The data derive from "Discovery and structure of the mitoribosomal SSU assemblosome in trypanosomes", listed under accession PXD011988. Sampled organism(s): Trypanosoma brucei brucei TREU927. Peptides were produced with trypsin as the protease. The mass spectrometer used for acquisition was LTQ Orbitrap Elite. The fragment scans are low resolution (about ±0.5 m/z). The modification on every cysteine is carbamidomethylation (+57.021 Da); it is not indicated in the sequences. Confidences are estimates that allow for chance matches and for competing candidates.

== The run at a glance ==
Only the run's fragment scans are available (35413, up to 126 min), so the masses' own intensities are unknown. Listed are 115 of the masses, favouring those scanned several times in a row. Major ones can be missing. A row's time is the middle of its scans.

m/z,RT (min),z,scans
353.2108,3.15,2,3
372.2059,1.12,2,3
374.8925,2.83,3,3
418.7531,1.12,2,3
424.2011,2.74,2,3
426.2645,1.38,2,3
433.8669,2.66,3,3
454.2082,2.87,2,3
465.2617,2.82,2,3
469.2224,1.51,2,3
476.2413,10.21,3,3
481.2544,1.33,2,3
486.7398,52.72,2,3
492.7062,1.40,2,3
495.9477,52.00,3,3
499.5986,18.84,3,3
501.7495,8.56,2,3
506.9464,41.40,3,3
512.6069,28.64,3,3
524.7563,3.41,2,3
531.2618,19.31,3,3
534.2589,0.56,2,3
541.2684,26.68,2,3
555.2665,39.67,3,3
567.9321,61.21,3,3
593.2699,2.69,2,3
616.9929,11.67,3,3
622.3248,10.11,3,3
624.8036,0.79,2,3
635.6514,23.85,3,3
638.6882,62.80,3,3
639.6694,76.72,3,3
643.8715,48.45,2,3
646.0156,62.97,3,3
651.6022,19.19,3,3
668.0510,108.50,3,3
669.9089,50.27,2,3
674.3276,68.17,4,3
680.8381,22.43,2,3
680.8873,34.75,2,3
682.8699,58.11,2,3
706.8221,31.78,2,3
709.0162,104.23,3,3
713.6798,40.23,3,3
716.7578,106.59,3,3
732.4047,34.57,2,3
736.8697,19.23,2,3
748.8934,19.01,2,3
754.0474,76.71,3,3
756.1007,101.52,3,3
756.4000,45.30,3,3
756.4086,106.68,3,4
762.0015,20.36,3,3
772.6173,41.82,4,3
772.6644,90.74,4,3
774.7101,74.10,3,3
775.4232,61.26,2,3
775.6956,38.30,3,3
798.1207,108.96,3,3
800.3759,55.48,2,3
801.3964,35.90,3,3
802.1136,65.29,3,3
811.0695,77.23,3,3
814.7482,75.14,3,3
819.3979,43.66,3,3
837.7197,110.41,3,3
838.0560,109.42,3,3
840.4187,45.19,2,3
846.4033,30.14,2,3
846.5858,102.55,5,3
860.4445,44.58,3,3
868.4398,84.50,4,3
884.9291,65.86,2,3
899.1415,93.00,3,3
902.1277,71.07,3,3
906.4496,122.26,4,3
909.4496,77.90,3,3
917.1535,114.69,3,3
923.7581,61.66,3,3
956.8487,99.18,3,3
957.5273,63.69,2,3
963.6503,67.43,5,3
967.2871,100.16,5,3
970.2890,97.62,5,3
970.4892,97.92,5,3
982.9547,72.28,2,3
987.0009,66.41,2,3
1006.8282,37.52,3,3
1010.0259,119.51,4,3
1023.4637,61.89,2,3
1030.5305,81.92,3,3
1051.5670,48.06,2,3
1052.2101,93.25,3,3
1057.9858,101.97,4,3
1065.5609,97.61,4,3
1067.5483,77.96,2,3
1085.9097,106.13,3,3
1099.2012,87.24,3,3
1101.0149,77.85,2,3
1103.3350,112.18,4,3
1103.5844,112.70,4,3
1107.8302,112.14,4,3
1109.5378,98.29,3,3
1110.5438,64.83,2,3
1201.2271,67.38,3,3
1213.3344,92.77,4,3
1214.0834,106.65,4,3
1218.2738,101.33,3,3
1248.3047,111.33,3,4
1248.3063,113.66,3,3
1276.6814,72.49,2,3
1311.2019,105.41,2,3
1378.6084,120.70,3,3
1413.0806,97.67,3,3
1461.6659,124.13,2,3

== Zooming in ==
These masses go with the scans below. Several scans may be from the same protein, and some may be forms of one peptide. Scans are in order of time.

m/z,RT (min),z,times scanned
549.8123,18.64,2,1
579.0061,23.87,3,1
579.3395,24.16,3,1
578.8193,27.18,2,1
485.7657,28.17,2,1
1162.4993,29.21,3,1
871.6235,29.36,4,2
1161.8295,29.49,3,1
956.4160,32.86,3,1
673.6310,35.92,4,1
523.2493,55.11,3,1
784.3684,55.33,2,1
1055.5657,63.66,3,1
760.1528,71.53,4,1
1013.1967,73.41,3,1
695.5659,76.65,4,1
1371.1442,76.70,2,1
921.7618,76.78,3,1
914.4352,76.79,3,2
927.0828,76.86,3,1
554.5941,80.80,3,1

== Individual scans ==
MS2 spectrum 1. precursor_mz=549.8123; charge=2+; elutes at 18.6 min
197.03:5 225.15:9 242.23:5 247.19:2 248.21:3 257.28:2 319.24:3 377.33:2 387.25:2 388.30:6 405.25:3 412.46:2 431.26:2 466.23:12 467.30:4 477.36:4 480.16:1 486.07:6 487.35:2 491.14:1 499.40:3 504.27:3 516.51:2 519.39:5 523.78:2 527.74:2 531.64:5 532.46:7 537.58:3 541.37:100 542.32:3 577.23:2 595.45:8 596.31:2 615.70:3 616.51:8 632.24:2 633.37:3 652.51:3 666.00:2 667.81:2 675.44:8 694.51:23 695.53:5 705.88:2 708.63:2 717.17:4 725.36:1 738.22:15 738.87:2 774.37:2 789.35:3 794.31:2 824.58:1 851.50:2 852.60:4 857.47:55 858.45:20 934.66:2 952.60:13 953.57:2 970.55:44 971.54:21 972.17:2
Peaks accounted for: y2 = 248.21; y3 = 319.24; y4 = 466.23; y5 = 595.45; y6 = 694.51; y7 = 857.47; y8 = 970.55; b2 = 242.23; b3 = 405.25; b4 = 504.27; b5 = 633.37; b7 = 851.50; b8 = 952.60; b2-NH3 = 225.15; b3-H2O = 387.25; b3-NH3 = 388.30; b5-NH3 = 616.51; y4+i = 467.30; y5+i = 596.31; y6+i = 695.53; y7+i = 858.45; y8+i = 971.54
Assignment: KLYVEFATK
How sure: high
Source protein: TRUD domain-containing protein (Tb11.02.3800, Q385G9)

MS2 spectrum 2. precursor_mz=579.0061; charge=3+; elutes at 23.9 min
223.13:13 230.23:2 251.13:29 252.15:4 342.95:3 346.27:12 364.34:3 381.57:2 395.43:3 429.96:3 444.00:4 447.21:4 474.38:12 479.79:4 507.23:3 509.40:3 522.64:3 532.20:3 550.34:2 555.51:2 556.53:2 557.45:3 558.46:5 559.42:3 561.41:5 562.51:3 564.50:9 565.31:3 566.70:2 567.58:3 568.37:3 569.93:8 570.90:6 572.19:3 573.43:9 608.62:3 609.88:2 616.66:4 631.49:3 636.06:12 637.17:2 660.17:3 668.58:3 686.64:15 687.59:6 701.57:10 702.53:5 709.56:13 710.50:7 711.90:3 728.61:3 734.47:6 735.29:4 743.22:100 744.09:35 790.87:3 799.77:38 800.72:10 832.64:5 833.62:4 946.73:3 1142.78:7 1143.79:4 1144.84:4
Peaks accounted for: y4 = 474.38; y5 = 573.43; y6 = 701.57; y7 = 832.64; y8 = 946.73; y10 = 1142.78; y11^2 = 636.06; y12^2 = 686.64; y13^2 = 743.22; y14^2 = 799.77; b2 = 251.13; b3 = 364.34; b7^2 = 395.43; b11^2 = 631.49; y5-H2O = 555.51; a2 = 223.13; y6+i = 702.53; y10+i = 1143.79
Assignment: HLITKPVNMQVSVIR
How sure: high
Source protein: TRUD domain-containing protein (Tb11.02.3800, Q385G9)

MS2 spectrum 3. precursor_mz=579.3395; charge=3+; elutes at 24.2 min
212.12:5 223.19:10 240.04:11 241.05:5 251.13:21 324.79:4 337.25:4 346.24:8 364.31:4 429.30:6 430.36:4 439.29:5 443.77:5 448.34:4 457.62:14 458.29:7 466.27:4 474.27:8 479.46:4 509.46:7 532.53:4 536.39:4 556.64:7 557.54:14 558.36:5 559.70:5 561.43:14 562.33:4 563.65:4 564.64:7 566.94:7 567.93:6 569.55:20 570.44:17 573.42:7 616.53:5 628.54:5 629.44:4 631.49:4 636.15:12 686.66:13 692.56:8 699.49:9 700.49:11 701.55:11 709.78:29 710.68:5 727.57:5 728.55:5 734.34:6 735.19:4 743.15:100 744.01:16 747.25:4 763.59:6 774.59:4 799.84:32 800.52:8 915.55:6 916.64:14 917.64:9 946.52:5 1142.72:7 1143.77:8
Peaks accounted for: y4 = 474.27; y6 = 701.55; y8 = 946.52; y10 = 1142.72; y11^2 = 636.15; y12^2 = 686.66; y13^2 = 743.15; y14^2 = 799.84; b2 = 251.13; b3 = 364.31; b11^2 = 631.49; a2 = 223.19
Assignment: HLITKPVNMQVSVIR via the M+1 peak
How sure: high
Source protein: TRUD domain-containing protein (Tb11.02.3800, Q385G9)

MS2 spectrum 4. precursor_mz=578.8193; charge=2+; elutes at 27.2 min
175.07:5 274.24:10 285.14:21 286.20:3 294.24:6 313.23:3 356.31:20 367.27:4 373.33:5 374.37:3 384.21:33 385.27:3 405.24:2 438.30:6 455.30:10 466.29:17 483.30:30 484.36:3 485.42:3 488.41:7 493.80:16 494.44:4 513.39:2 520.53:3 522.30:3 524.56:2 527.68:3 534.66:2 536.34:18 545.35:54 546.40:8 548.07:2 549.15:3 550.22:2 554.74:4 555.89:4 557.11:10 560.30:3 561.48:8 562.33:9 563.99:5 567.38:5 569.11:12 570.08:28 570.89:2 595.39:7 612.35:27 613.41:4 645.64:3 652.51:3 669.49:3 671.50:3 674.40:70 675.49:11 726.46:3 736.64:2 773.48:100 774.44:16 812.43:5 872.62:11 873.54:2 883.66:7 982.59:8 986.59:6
Peaks accounted for: y1 = 175.07; y2 = 274.24; y3 = 373.33; y4 = 488.41; y5 = 545.35; y6 = 674.40; y7 = 773.48; y8 = 872.62; y9 = 986.59; y9^2 = 493.80; b3 = 285.14; b4 = 384.21; b5 = 483.30; b6 = 612.35; b7 = 669.49; b10 = 982.59; b4-NH3 = 367.27; b5-NH3 = 466.29; b6-NH3 = 595.39; a5 = 455.30; a4 or y3-NH3 = 356.31; p-H2O^2 = 570.08; b4+i = 385.27; b5+i = 484.36; y5+i = 546.40; b6+i = 613.41; y6+i = 675.49; y7+i = 774.44; y8+i = 873.54
Assignment: GLNVVEGDVVR
How sure: high
Source protein: TRUD domain-containing protein (Tb11.02.3800, Q385G9)

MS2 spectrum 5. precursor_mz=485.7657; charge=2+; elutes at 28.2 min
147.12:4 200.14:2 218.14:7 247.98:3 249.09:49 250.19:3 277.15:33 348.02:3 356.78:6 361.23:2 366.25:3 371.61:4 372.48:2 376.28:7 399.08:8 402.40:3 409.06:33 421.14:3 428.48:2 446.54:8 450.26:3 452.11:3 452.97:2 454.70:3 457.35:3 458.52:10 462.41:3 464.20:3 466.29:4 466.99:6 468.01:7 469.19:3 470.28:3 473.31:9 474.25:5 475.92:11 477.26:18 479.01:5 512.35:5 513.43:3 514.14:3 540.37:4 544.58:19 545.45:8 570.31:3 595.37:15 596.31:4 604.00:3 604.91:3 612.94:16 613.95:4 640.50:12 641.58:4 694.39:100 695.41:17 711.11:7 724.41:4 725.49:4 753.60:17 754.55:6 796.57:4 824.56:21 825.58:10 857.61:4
Relative to scan 1, the neutral mass is about 128.09 Da lighter. Recurring here: scan 1's y4, y5 and y6. Shifted by that mass: scan 1's b3 to 277.15 (b2 here), b4 to 376.28 (b3 here), b8 to 824.56 (b7 here).
Peaks accounted for: y1 = 147.12; y4 = 466.29; y5 = 595.37; y6 = 694.39; b2 = 277.15; b3 = 376.28; b7 = 824.56; a2 = 249.09; y5+i = 596.31; y6+i = 695.41; b7+i = 825.58
Assignment: LYVEFATK
How sure: medium
Source protein: TRUD domain-containing protein (Tb11.02.3800, Q385G9), if the peptide is right

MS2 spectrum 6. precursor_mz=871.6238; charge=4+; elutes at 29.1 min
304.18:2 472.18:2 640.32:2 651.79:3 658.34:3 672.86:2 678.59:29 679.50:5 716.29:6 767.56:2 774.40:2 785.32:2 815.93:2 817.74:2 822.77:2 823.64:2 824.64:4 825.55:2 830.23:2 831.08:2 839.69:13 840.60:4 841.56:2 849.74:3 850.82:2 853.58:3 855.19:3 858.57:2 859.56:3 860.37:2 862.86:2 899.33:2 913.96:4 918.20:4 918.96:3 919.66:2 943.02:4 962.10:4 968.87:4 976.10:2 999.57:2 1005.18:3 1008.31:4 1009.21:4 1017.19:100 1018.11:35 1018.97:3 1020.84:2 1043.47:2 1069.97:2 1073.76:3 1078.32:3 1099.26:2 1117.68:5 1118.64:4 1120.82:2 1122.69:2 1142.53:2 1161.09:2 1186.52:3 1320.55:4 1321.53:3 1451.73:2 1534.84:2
Peaks accounted for: y17^2 = 1017.19; y17^3 = 678.59; y18^2 = 1073.76; b5 = 472.18; b7 = 658.34; b15 = 1451.73; b14-H2O = 1320.55; b14-H2O+i = 1321.53
Assignment: MGPADSVSGCDSSSLPNNCGNYHLVTKDDEEK
How sure: fairly high
Source protein: TRUD domain-containing protein (Tb11.02.3800, Q385G9)

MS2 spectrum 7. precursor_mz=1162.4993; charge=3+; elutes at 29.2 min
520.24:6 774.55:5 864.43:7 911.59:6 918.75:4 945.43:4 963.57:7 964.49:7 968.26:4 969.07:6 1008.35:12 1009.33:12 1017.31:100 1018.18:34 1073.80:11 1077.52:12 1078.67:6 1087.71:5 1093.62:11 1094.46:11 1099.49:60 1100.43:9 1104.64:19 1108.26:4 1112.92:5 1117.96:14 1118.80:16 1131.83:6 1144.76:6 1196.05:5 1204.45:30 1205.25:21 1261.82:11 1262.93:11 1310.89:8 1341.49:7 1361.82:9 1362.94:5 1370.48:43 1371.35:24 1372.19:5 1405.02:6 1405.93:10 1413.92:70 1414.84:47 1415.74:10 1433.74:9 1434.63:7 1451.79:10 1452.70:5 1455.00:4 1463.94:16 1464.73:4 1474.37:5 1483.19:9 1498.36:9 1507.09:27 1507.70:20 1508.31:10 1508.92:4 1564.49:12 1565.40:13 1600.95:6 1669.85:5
Peaks accounted for: y4 = 520.24; y7 = 864.43; y8 = 963.57; y15^2 = 911.59; y16^2 = 969.07; y17^2 = 1017.31; y18^2 = 1073.80; y19^2 = 1117.96; y21^2 = 1204.45; y24^2 = 1370.48; y25^2 = 1413.92; y26^2 = 1463.94; y27^2 = 1507.09; y28^2 = 1564.49; y30^3 = 1099.49; y31^3 = 1118.80; b11 = 1077.52; b15 = 1451.79; b25^2 = 1310.89; b28^2 = 1483.19; b31^2 = 1669.85; y27-H2O^2 = 1498.36; b24^2 or y22^2 = 1261.82; b26^2 or y24-H2O^2 = 1361.82; b11+i = 1078.67; b15+i = 1452.70
Assignment: MGPADSVSGCDSSSLPN(deam)NCGNYHLVTKDDEEK via the M+1 peak
How sure: low
Also possible: MGPADSVSGCDSSSLPNNCGN(deam)YHLVTKDDEEK via the M+1 peak (very low); MGPADSVSGCDSSSLPNN(deam)CGNYHLVTKDDEEK via the M+1 peak (very low)
Source protein: TRUD domain-containing protein (Tb11.02.3800, Q385G9)

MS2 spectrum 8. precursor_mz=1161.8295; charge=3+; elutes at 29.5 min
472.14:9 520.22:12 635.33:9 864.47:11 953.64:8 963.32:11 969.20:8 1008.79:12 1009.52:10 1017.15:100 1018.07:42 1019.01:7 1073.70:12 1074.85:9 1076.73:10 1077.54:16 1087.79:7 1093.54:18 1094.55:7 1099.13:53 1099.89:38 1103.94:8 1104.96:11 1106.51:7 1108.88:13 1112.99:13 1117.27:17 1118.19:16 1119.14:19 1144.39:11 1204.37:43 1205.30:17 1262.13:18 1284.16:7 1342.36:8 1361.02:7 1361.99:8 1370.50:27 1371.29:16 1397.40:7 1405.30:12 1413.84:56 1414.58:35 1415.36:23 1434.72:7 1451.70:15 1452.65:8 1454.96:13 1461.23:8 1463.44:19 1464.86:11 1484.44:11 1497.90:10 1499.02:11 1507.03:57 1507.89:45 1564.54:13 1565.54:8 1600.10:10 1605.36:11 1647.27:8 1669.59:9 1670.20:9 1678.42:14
Same neutral mass as scan 6, at another charge and at about the same time. Shared peaks include scan 6's b5, b15, y17^2 and y18^2.
Peaks accounted for: y4 = 520.22; y5 = 635.33; y7 = 864.47; y8 = 963.32; y9 = 1076.73; y17^2 = 1017.15; y18^2 = 1073.70; y19^2 = 1117.27; y24^2 = 1370.50; y25^2 = 1413.84; y26^2 = 1463.44; y27^2 = 1507.03; y28^2 = 1564.54; y29^2 = 1600.10; y30^3 = 1099.13; b5 = 472.14; b11 = 1077.54; b15 = 1451.70; b31^2 = 1669.59; y21^2 or b23^2 = 1204.37; b15+i = 1452.65
Assignment: MGPADSVSGCDSSSLPNNCGNYHLVTKDDEEK
How sure: high
Source protein: TRUD domain-containing protein (Tb11.02.3800, Q385G9)

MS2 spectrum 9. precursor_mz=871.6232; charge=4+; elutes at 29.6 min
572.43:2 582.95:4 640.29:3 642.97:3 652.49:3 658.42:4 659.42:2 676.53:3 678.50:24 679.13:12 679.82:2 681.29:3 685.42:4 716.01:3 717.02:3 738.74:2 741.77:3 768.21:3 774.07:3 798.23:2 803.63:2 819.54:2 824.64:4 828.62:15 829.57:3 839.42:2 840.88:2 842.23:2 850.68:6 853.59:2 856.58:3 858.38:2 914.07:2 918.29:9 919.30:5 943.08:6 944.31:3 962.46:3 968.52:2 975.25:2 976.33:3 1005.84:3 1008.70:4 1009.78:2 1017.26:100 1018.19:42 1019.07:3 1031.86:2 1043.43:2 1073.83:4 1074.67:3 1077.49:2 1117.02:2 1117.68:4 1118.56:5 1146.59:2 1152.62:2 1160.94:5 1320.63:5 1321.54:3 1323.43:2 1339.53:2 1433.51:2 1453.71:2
Same precursor as scan 6. Shared peaks include scan 6's b7, y17^2 and y17^3.
Peaks accounted for: y17^2 = 1017.26; y17^3 = 678.50; y19^2 = 1117.02; b7 = 658.42; b10 = 962.46; b11 = 1077.49; b7+i = 659.42
Assignment: MGPADSVSGCDSSSLPNNCGNYHLVTKDDEEK
How sure: fairly high
Source protein: TRUD domain-containing protein (Tb11.02.3800, Q385G9)

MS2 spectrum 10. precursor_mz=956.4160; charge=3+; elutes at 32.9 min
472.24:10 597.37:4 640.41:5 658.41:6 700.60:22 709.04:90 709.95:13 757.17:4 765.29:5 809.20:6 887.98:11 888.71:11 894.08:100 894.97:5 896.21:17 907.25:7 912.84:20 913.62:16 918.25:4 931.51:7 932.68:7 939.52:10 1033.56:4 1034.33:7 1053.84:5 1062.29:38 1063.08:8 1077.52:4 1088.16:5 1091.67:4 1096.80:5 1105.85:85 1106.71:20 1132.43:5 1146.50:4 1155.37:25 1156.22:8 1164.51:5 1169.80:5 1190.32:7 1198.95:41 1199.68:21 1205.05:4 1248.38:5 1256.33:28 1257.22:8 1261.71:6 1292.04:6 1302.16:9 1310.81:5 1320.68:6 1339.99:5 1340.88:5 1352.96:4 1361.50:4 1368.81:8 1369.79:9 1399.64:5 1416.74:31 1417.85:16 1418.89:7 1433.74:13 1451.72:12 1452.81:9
Against scan 9, this peptide measures about 616.24 Da lighter. The peaks in common include that scan's b7 and b11. Moved by the same mass, divided by the ion's charge: scan 9's y17^2 to 709.04 (y12^2 here), y19^2 to 809.20 (y14^2 here).
Peaks accounted for: y5 = 597.37; y8 = 931.51; y9 = 1091.67; y12 = 1416.74; y12^2 = 709.04; y14^2 = 809.20; y16^2 = 896.21; y18^2 = 1033.56; y19^2 = 1062.29; y20^2 = 1105.85; y21^2 = 1155.37; y22^2 = 1198.95; y23^2 = 1256.33; y25^3 = 894.08; y26^2 = 1368.81; y26^3 = 912.84; b5 = 472.24; b7 = 658.41; b11 = 1077.52; b12 = 1164.51; b15 = 1451.72; b25^2 = 1310.81; y12-NH3 = 1399.64; b7-H2O = 640.41; y12+i = 1417.85; b15+i = 1452.81
Assignment: MGPADSVSGCDSSSLPNNCGNYHLVTK
How sure: high
Source protein: TRUD domain-containing protein (Tb11.02.3800, Q385G9)

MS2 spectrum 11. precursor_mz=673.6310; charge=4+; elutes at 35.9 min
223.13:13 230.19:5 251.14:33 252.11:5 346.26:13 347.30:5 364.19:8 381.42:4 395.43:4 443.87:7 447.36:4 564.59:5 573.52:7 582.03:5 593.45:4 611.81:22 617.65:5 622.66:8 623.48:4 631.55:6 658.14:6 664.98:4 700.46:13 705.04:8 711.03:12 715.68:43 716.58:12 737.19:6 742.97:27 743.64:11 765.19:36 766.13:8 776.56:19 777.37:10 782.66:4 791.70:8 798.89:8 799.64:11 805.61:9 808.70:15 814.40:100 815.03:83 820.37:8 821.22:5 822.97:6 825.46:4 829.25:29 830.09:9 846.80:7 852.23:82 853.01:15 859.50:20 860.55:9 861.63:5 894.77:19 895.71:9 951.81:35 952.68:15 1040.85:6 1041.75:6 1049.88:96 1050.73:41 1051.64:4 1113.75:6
Peaks accounted for: y8 = 859.50; y13^2 = 715.68; y14^2 = 765.19; y15^2 = 829.25; y16^2 = 894.77; y17^2 = 951.81; y19^2 = 1049.88; y22^3 = 814.40; y23^3 = 852.23; b2 = 251.14; b3 = 364.19; b5 = 593.45; b7^2 = 395.43; b10^2 = 582.03; b19^3 = 711.03; b4-H2O = 447.36; a2 = 223.13; y11^2 or b11-H2O^2 = 622.66; y8+i = 860.55
Assignment: HLITKPVNMQVSVIRDPNSLTSIK via the M+1 peak
How sure: fairly high
Source protein: TRUD domain-containing protein (Tb11.02.3800, Q385G9)

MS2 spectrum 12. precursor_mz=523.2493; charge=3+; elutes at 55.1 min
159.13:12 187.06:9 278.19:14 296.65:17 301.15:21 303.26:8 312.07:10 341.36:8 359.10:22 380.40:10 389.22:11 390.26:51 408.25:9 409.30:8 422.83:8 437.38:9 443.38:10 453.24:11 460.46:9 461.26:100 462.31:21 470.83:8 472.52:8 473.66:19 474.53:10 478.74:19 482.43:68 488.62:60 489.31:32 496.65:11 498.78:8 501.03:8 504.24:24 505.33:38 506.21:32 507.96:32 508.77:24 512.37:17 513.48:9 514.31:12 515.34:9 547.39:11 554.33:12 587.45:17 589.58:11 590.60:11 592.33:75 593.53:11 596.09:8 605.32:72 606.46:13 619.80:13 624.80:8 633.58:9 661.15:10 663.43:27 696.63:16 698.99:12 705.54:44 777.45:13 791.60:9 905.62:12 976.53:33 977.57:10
Peaks accounted for: y2 = 303.26; y3 = 390.26; y4 = 461.26; y5 = 592.33; y5^2 = 296.65; y6 = 663.43; y7 = 777.45; y7^2 = 389.22; y8^2 = 482.43; y12^2 = 705.54; b4 = 359.10; b8^2 = 453.24; b9 = 976.53; b9^2 = 488.62; b10^2 = 554.33; b12^2 = 633.58; b6 or y10^2 = 605.32; y4+i = 462.31; b9+i = 977.57
Assignment: SAAEFVWNAMASQR
How sure: high
Source protein: TRUD domain-containing protein (Tb11.02.3800, Q385G9)

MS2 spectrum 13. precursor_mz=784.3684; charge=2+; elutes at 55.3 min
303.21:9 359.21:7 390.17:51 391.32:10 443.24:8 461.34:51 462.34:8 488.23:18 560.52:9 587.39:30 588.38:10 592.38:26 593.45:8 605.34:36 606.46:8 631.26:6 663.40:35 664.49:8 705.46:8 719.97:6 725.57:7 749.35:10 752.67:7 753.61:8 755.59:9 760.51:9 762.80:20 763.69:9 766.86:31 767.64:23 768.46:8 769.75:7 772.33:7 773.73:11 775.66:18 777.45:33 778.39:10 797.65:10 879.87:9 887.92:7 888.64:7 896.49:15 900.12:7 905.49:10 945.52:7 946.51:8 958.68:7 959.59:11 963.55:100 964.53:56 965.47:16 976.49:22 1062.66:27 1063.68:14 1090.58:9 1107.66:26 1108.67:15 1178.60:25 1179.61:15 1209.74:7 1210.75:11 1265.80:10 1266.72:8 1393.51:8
Same neutral mass as scan 12, in a different charge state and at about the same time. Recurring here: scan 12's b9, y2, y3, y4, y5, y6, y7 and y12^2.
Peaks accounted for: y2 = 303.21; y3 = 390.17; y4 = 461.34; y5 = 592.38; y6 = 663.40; y7 = 777.45; y8 = 963.55; y9 = 1062.66; y10 = 1209.74; y12^2 = 705.46; b4 = 359.21; b6 = 605.34; b8 = 905.49; b9 = 976.49; b10 = 1107.66; b11 = 1178.60; y4-H2O = 443.24; y7-NH3 = 760.51; y8-H2O = 945.52; y8-NH3 = 946.51; b5-H2O = 488.23; b6-H2O = 587.39; b9-NH3 = 959.59; b10-NH3 = 1090.58; p-H2O^2 = 775.66; y3+i = 391.32; y4+i = 462.34; b6-H2O+i = 588.38; y5+i = 593.45; b6+i = 606.46; y6+i = 664.49; y7+i = 778.39; y8+i = 964.53; y9+i = 1063.68; b10+i = 1108.67; b11+i = 1179.61
Assignment: SAAEFVWNAMASQR
How sure: high
Source protein: TRUD domain-containing protein (Tb11.02.3800, Q385G9)

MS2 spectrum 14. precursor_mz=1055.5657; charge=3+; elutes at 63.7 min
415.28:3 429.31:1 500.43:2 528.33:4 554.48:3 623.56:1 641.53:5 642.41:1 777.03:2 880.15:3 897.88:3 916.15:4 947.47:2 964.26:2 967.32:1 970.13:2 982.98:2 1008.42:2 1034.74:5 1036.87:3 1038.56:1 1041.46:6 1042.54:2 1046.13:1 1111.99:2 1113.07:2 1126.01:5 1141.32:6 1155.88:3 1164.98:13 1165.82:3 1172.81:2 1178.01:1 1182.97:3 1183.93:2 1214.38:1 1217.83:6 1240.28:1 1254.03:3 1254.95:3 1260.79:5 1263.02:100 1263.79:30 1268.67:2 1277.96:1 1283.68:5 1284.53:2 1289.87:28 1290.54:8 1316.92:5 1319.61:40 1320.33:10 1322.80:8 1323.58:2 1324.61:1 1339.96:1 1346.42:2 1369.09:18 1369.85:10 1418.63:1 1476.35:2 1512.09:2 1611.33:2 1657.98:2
Peaks accounted for: y21^2 = 1164.98; y23^2 = 1263.02; y24^2 = 1319.61; y24^3 = 880.15; y25^2 = 1369.09; b5 = 528.33; b6 = 641.53; y21-H2O^2 = 1155.88; b6+i = 642.41
Assignment: ITDVVLPVPYGSVAANNCLFPHLSPLDKK
How sure: fairly high
Source protein: TRUD domain-containing protein (Tb11.02.3800, Q385G9)

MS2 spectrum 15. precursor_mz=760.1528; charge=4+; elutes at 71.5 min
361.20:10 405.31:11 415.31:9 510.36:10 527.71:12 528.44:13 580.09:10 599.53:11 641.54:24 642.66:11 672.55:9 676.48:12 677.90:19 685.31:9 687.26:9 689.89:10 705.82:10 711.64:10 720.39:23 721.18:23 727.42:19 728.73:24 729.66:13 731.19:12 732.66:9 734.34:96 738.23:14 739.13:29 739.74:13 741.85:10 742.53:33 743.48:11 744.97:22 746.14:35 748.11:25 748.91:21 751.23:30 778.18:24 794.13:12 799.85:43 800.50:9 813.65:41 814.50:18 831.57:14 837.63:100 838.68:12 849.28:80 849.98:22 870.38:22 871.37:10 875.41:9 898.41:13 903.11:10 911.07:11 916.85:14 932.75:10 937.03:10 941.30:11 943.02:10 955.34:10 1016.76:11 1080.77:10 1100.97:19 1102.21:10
Peaks accounted for: y6 = 672.55; y14^2 = 813.65; y15^2 = 849.28; y20^2 = 1100.97; y20^3 = 734.34; y22^3 = 799.85; b5 = 528.44; b6 = 641.54; b8 = 837.63; b5-H2O = 510.36; b6+i = 642.66; b8+i = 838.68
Assignment: ITDVVLPVPYGSVAANNCLFPHLSPLDK via the M+1 peak
How sure: fairly high
Source protein: TRUD domain-containing protein (Tb11.02.3800, Q385G9)

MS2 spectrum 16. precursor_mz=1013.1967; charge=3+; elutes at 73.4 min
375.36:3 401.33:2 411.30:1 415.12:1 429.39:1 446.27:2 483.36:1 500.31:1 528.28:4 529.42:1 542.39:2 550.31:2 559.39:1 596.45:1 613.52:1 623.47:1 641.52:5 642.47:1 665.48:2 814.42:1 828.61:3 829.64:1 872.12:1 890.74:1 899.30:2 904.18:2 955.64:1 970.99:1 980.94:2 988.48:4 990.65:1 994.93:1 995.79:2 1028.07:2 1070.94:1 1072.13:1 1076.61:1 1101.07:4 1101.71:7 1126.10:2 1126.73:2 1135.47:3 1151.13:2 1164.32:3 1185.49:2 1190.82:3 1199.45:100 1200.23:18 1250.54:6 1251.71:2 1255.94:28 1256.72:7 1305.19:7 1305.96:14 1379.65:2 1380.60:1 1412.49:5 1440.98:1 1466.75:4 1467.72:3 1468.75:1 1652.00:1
Relative to scan 14, the neutral mass is about 127.11 Da lighter. The peaks in common include scan 14's b5 and b6. Shifted by that mass, divided by the ion's charge: that scan's y21^2 to 1101.07 (y20^2 here), y23^2 to 1199.45 (y22^2 here), y24^2 to 1255.94 (y23^2 here), y25^2 to 1305.19 (y24^2 here).
Peaks accounted for: y3 = 375.36; y20^2 = 1101.07; y22^2 = 1199.45; y23^2 = 1255.94; y24^2 = 1305.19; y26^2 = 1412.49; b5 = 528.28; b6 = 641.52; b5+i = 529.42; b6+i = 642.47
Assignment: ITDVVLPVPYGSVAAN(deam)NCLFPHLSPLDK
How sure: low
Also possible: ITDVVLPVPYGSVAANN(deam)CLFPHLSPLDK (very low)
Localization is not certain.
Source protein: TRUD domain-containing protein (Tb11.02.3800, Q385G9), if the peptide is right

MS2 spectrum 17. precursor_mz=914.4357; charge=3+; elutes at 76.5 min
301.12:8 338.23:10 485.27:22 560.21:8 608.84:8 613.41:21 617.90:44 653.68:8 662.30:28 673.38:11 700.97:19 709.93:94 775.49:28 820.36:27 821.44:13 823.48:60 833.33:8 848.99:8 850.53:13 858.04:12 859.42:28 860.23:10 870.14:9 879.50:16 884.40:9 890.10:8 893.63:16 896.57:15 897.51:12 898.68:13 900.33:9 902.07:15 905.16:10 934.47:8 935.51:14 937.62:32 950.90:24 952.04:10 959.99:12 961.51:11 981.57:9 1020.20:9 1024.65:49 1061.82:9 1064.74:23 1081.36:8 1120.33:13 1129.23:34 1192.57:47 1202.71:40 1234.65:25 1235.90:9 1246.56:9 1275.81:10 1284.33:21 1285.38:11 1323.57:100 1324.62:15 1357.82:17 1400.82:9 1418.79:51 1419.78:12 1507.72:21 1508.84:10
Peaks accounted for: y2 = 338.23; y3 = 485.27; y4 = 613.41; y6 = 823.48; y7 = 937.62; y8 = 1024.65; y10 = 1234.65; y10^2 = 617.90; y12 = 1418.79; y12^2 = 709.93; y13^2 = 775.49; y16^2 = 961.51; b5 = 560.21; b6 = 673.38; b7 = 820.36; b8 = 935.51; b10 = 1192.57; b11 = 1323.57; b11^2 = 662.30; b13 = 1507.72; b15^2 = 859.42; b17^2 = 959.99; b20^2 = 1129.23; b21^2 = 1202.71; b22^2 = 1284.33; y12-H2O = 1400.82; y12-H2O^2 = 700.97; b15-H2O^2 = 850.53; b7+i = 821.44; b11+i = 1324.62; y12+i = 1419.78; b13+i = 1508.84
Assignment: HGMSFLFDEQMPSPLSNPLQFYR
How sure: high
Source protein: TRUD domain-containing protein (Tb11.02.3800, Q385G9)

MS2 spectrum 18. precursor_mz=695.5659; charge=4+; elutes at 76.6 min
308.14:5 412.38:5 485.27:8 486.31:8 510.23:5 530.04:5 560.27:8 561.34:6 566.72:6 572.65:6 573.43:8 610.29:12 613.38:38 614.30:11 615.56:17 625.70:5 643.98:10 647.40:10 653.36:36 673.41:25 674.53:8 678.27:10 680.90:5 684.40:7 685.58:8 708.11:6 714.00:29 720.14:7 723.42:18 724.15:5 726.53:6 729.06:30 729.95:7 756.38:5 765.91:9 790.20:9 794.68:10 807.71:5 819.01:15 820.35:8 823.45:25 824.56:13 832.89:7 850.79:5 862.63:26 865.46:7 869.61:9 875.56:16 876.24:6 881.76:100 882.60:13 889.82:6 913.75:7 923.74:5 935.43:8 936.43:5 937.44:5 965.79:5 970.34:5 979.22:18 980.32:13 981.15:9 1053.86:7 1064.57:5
Against scan 17, this peptide measures about 37.95 Da heavier. Shared peaks include scan 17's b5, b6, b7, b8, y3, y4 and y6. Moved by the same mass, divided by the ion's charge: that scan's b17^2 to 979.22.
Peaks accounted for: y3 = 485.27; y4 = 613.38; y5 = 726.53; y6 = 823.45; y6^2 = 412.38; b5 = 560.27; b6 = 673.41; b7 = 820.35; b8 = 935.43; b17^2 = 979.22; b3-H2O = 308.14; b15-H2O^2 = 869.61; y4+i = 614.30; b6+i = 674.53; y6+i = 824.56; b8+i = 936.43
Assignment: HGMSFLFDEQMPSPLSNPLQFYR + a potassium ion in place of a proton (+37.956 Da) (site open)
How sure: fairly high
Source protein: TRUD domain-containing protein (Tb11.02.3800, Q385G9)

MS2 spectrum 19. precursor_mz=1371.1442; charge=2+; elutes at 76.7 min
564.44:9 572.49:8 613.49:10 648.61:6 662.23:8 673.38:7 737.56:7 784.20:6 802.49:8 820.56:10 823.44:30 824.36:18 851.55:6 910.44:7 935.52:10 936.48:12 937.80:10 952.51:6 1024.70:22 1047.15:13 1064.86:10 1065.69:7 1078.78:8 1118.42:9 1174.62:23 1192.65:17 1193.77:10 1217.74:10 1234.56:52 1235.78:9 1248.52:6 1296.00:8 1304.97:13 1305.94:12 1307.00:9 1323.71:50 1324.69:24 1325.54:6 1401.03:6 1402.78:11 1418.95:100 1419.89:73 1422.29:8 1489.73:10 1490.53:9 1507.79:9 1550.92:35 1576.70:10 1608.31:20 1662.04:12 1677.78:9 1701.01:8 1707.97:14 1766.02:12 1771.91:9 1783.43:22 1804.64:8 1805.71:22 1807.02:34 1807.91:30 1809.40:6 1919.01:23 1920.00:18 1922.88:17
Same neutral mass as scan 17, in a different charge state and at about the same time. The peaks in common include that scan's b10, b11, b13, y4, y6, y7, y8 and y12.
Peaks accounted for: y4 = 613.49; y6 = 823.44; y7 = 937.80; y8 = 1024.70; y12 = 1418.95; y15 = 1807.02; b6 = 673.38; b7 = 820.56; b8 = 935.52; b10 = 1192.65; b11 = 1323.71; b13 = 1507.79; b17 = 1919.01; y10-NH3 = 1217.74; y12-H2O = 1401.03; y16-H2O^2 = 952.51; b7-H2O = 802.49; b10-H2O = 1174.62; b12-H2O = 1402.78; b13-H2O = 1489.73; b15-NH3 = 1701.01; y6+i = 824.36; b10+i = 1193.77; b11+i = 1324.69; y12+i = 1419.89; y15+i = 1807.91; b17+i = 1920.00
Assignment: HGMSFLFDEQMPSPLSNPLQFYR
How sure: high
Source protein: TRUD domain-containing protein (Tb11.02.3800, Q385G9)

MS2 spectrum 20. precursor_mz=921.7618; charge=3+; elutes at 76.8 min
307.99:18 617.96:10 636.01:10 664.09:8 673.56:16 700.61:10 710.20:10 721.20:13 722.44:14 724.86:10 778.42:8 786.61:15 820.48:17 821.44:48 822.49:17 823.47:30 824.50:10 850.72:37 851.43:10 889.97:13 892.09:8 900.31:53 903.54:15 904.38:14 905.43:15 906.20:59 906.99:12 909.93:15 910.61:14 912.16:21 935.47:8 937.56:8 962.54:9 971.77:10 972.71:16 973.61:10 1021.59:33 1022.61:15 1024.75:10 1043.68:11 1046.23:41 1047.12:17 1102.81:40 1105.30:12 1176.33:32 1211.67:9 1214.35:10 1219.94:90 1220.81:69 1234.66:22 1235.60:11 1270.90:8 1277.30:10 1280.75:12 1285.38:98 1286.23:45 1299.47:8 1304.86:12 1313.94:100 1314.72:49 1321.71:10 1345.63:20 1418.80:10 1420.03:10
Compared with scan 17, this peptide measures about 21.98 Da heavier. Shared peaks include scan 17's b7, y6, y7, y8, y10, y10^2, y12 and y12^2. Moved by the same mass, divided by the ion's charge: scan 17's b11 to 1345.63, y16^2 to 972.71.
Peaks accounted for: y6 = 823.47; y7 = 937.56; y8 = 1024.75; y10 = 1234.66; y10^2 = 617.96; y11 = 1321.71; y12 = 1418.80; y12^2 = 710.20; y16^2 = 972.71; y17^2 = 1046.23; y18^2 = 1102.81; y19^2 = 1176.33; y20^2 = 1219.94; y21^2 = 1285.38; y22^2 = 1313.94; b7 = 820.48; b11 = 1345.63; b11^2 or b6 = 673.56; y22-H2O^2 or y11-NH3 = 1304.86; y6+i = 824.50; y10+i = 1235.60
Assignment: HGMSFLFDEQMPSPLSNPLQFYR and a sodium ion in place of a proton (+21.982 Da), position not fixed by the fragments
How sure: fairly high
Source protein: TRUD domain-containing protein (Tb11.02.3800, Q385G9)

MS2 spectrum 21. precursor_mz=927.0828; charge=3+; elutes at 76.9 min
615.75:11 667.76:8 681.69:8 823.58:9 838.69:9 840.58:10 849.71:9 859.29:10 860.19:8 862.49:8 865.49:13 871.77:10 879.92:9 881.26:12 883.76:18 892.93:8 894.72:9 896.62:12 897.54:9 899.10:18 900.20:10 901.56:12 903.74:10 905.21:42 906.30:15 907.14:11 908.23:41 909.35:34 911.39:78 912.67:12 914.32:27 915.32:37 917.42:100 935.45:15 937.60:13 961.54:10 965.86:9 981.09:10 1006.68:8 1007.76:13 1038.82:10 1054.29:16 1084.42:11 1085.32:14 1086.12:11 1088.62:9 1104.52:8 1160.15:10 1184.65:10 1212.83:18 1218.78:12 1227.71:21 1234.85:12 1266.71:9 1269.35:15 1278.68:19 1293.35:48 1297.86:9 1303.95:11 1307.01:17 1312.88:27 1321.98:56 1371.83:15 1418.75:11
Against scan 17, the neutral mass is about 37.94 Da heavier. The peaks in common include scan 17's b8, y6, y7, y10 and y12. Shifted by that mass, divided by the ion's charge: that scan's b11^2 to 681.69.
Peaks accounted for: y6 = 823.58; y7 = 937.60; y10 = 1234.85; y12 = 1418.75; y17^2 = 1054.29; y20^2 = 1227.71; y21^2 = 1293.35; b8 = 935.45; b11^2 = 681.69; y8-H2O = 1006.68; b8-H2O = 917.42; b9-H2O or b19^2 = 1084.42; y22^2 or y11 = 1321.98
Assignment: HGMSFLFDEQMPSPLSNPLQFYR + a calcium ion in place of two protons (+37.947 Da) (site open)
How sure: fairly high
Source protein: TRUD domain-containing protein (Tb11.02.3800, Q385G9)

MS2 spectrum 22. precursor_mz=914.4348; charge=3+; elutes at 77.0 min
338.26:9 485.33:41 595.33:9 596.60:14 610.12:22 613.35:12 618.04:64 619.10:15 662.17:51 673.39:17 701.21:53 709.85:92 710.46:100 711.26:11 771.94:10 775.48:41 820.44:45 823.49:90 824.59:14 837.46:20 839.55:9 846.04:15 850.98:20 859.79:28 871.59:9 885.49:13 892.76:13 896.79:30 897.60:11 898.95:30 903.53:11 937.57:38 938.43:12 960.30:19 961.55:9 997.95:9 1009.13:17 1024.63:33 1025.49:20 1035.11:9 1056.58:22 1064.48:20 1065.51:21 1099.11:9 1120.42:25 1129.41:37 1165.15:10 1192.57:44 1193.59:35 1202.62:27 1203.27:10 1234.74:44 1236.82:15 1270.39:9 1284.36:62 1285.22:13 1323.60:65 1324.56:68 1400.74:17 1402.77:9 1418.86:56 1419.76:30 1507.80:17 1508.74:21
The same precursor as scan 17. The peaks in common include that scan's y6, y7, y8, y10, y10^2, y12, y12^2 and y13^2.
Peaks accounted for: y2 = 338.26; y3 = 485.33; y4 = 613.35; y6 = 823.49; y7 = 937.57; y8 = 1024.63; y10 = 1234.74; y10^2 = 618.04; y12 = 1418.86; y12^2 = 709.85; y13^2 = 775.48; y14^2 = 839.55; y17^2 = 1035.11; y19^2 = 1165.15; b6 = 673.39; b7 = 820.44; b9 = 1064.48; b10 = 1192.57; b11 = 1323.60; b11^2 = 662.17; b13 = 1507.80; b15^2 = 859.79; b17^2 = 960.30; b20^2 = 1129.41; b21^2 = 1202.62; b22^2 = 1284.36; y4-H2O = 595.33; y6+i = 824.59; y7+i = 938.43; y8+i = 1025.49; b10+i = 1193.59; y12+i = 1419.76
Assignment: HGMSFLFDEQMPSPLSNPLQFYR
How sure: high
Source protein: TRUD domain-containing protein (Tb11.02.3800, Q385G9)

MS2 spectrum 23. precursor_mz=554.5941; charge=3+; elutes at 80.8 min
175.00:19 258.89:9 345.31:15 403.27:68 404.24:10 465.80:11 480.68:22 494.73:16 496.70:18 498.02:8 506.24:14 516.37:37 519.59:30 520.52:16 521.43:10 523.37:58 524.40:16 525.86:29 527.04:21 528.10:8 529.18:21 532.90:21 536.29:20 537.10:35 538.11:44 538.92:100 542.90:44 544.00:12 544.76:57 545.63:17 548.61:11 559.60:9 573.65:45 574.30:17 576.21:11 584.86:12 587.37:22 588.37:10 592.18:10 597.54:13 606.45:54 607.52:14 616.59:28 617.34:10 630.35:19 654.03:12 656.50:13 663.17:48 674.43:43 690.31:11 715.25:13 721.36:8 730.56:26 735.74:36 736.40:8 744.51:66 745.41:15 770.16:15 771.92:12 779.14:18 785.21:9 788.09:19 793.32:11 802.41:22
Peaks accounted for: y3 = 403.27; y4 = 516.37; y4^2 = 258.89; y5 = 587.37; y6 = 674.43; y10^2 = 606.45; y11^2 = 663.17; y13^2 = 788.09; b7 = 802.41; b8^2 = 494.73; b9^2 = 538.11; b10^2 = 573.65; b11^2 = 630.35; b13^2 or y12^2 = 744.51; y3+i = 404.24; y5+i = 588.37
Assignment: SSYLAELWSALPMR and a calcium ion in place of two protons (+37.947 Da), position not fixed by the fragments
How sure: fairly high
Source protein: TRUD domain-containing protein (Tb11.02.3800, Q385G9)

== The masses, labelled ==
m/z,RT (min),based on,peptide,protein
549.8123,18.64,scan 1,KLYVEFATK,TRUD domain-containing protein (Q385G9)
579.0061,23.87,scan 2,HLITKPVNMQVSVIR,TRUD domain-containing protein (Q385G9)
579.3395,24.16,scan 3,HLITKPVNMQVSVIR via the M+1 peak,TRUD domain-containing protein (Q385G9)
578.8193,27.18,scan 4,GLNVVEGDVVR,TRUD domain-containing protein (Q385G9)
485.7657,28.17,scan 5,LYVEFATK (uncertain),"TRUD domain-containing protein (Q385G9), if the peptide is right"
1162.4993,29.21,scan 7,MGPADSVSGCDSSSLPN(deam)NCGNYHLVTKDDEEK via the M+1 peak (uncertain),TRUD domain-containing protein (Q385G9)
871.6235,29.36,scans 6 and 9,MGPADSVSGCDSSSLPNNCGNYHLVTKDDEEK,TRUD domain-containing protein (Q385G9)
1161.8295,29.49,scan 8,MGPADSVSGCDSSSLPNNCGNYHLVTKDDEEK,TRUD domain-containing protein (Q385G9)
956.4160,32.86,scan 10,MGPADSVSGCDSSSLPNNCGNYHLVTK,TRUD domain-containing protein (Q385G9)
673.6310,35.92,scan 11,HLITKPVNMQVSVIRDPNSLTSIK via the M+1 peak,TRUD domain-containing protein (Q385G9)
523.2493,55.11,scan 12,SAAEFVWNAMASQR,TRUD domain-containing protein (Q385G9)
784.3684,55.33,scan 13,SAAEFVWNAMASQR,TRUD domain-containing protein (Q385G9)
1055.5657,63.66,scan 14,ITDVVLPVPYGSVAANNCLFPHLSPLDKK,TRUD domain-containing protein (Q385G9)
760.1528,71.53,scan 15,ITDVVLPVPYGSVAANNCLFPHLSPLDK via the M+1 peak,TRUD domain-containing protein (Q385G9)
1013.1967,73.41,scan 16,ITDVVLPVPYGSVAAN(deam)NCLFPHLSPLDK (uncertain),"TRUD domain-containing protein (Q385G9), if the peptide is right"
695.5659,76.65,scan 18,"HGMSFLFDEQMPSPLSNPLQFYR plus a potassium ion in place of a proton (+37.956 Da), site not determined",TRUD domain-containing protein (Q385G9)
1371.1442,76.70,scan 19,HGMSFLFDEQMPSPLSNPLQFYR,TRUD domain-containing protein (Q385G9)
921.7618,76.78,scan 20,"HGMSFLFDEQMPSPLSNPLQFYR plus a sodium ion in place of a proton (+21.982 Da), site not determined",TRUD domain-containing protein (Q385G9)
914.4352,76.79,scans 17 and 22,HGMSFLFDEQMPSPLSNPLQFYR,TRUD domain-containing protein (Q385G9)
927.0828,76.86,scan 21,"HGMSFLFDEQMPSPLSNPLQFYR plus a calcium ion in place of two protons (+37.947 Da), site not determined",TRUD domain-containing protein (Q385G9)
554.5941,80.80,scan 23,SSYLAELWSALPMR with a calcium ion in place of two protons (+37.947 Da) (unlocalised),TRUD domain-containing protein (Q385G9)

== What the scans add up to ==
- Scans 1, 2, 3, 4, 6, 7, 8, 9, 10, 11, 12, 13, 14, 15, 17, 18, 19, 20, 21, 22 and 23: 11 peptides of TRUD domain-containing protein (Tb11.02.3800, Q385G9). These scans cover residues 363-376, 382-395, 400-442 and 447-530 of its 616 residues. Scans 5 and 16 may belong here too.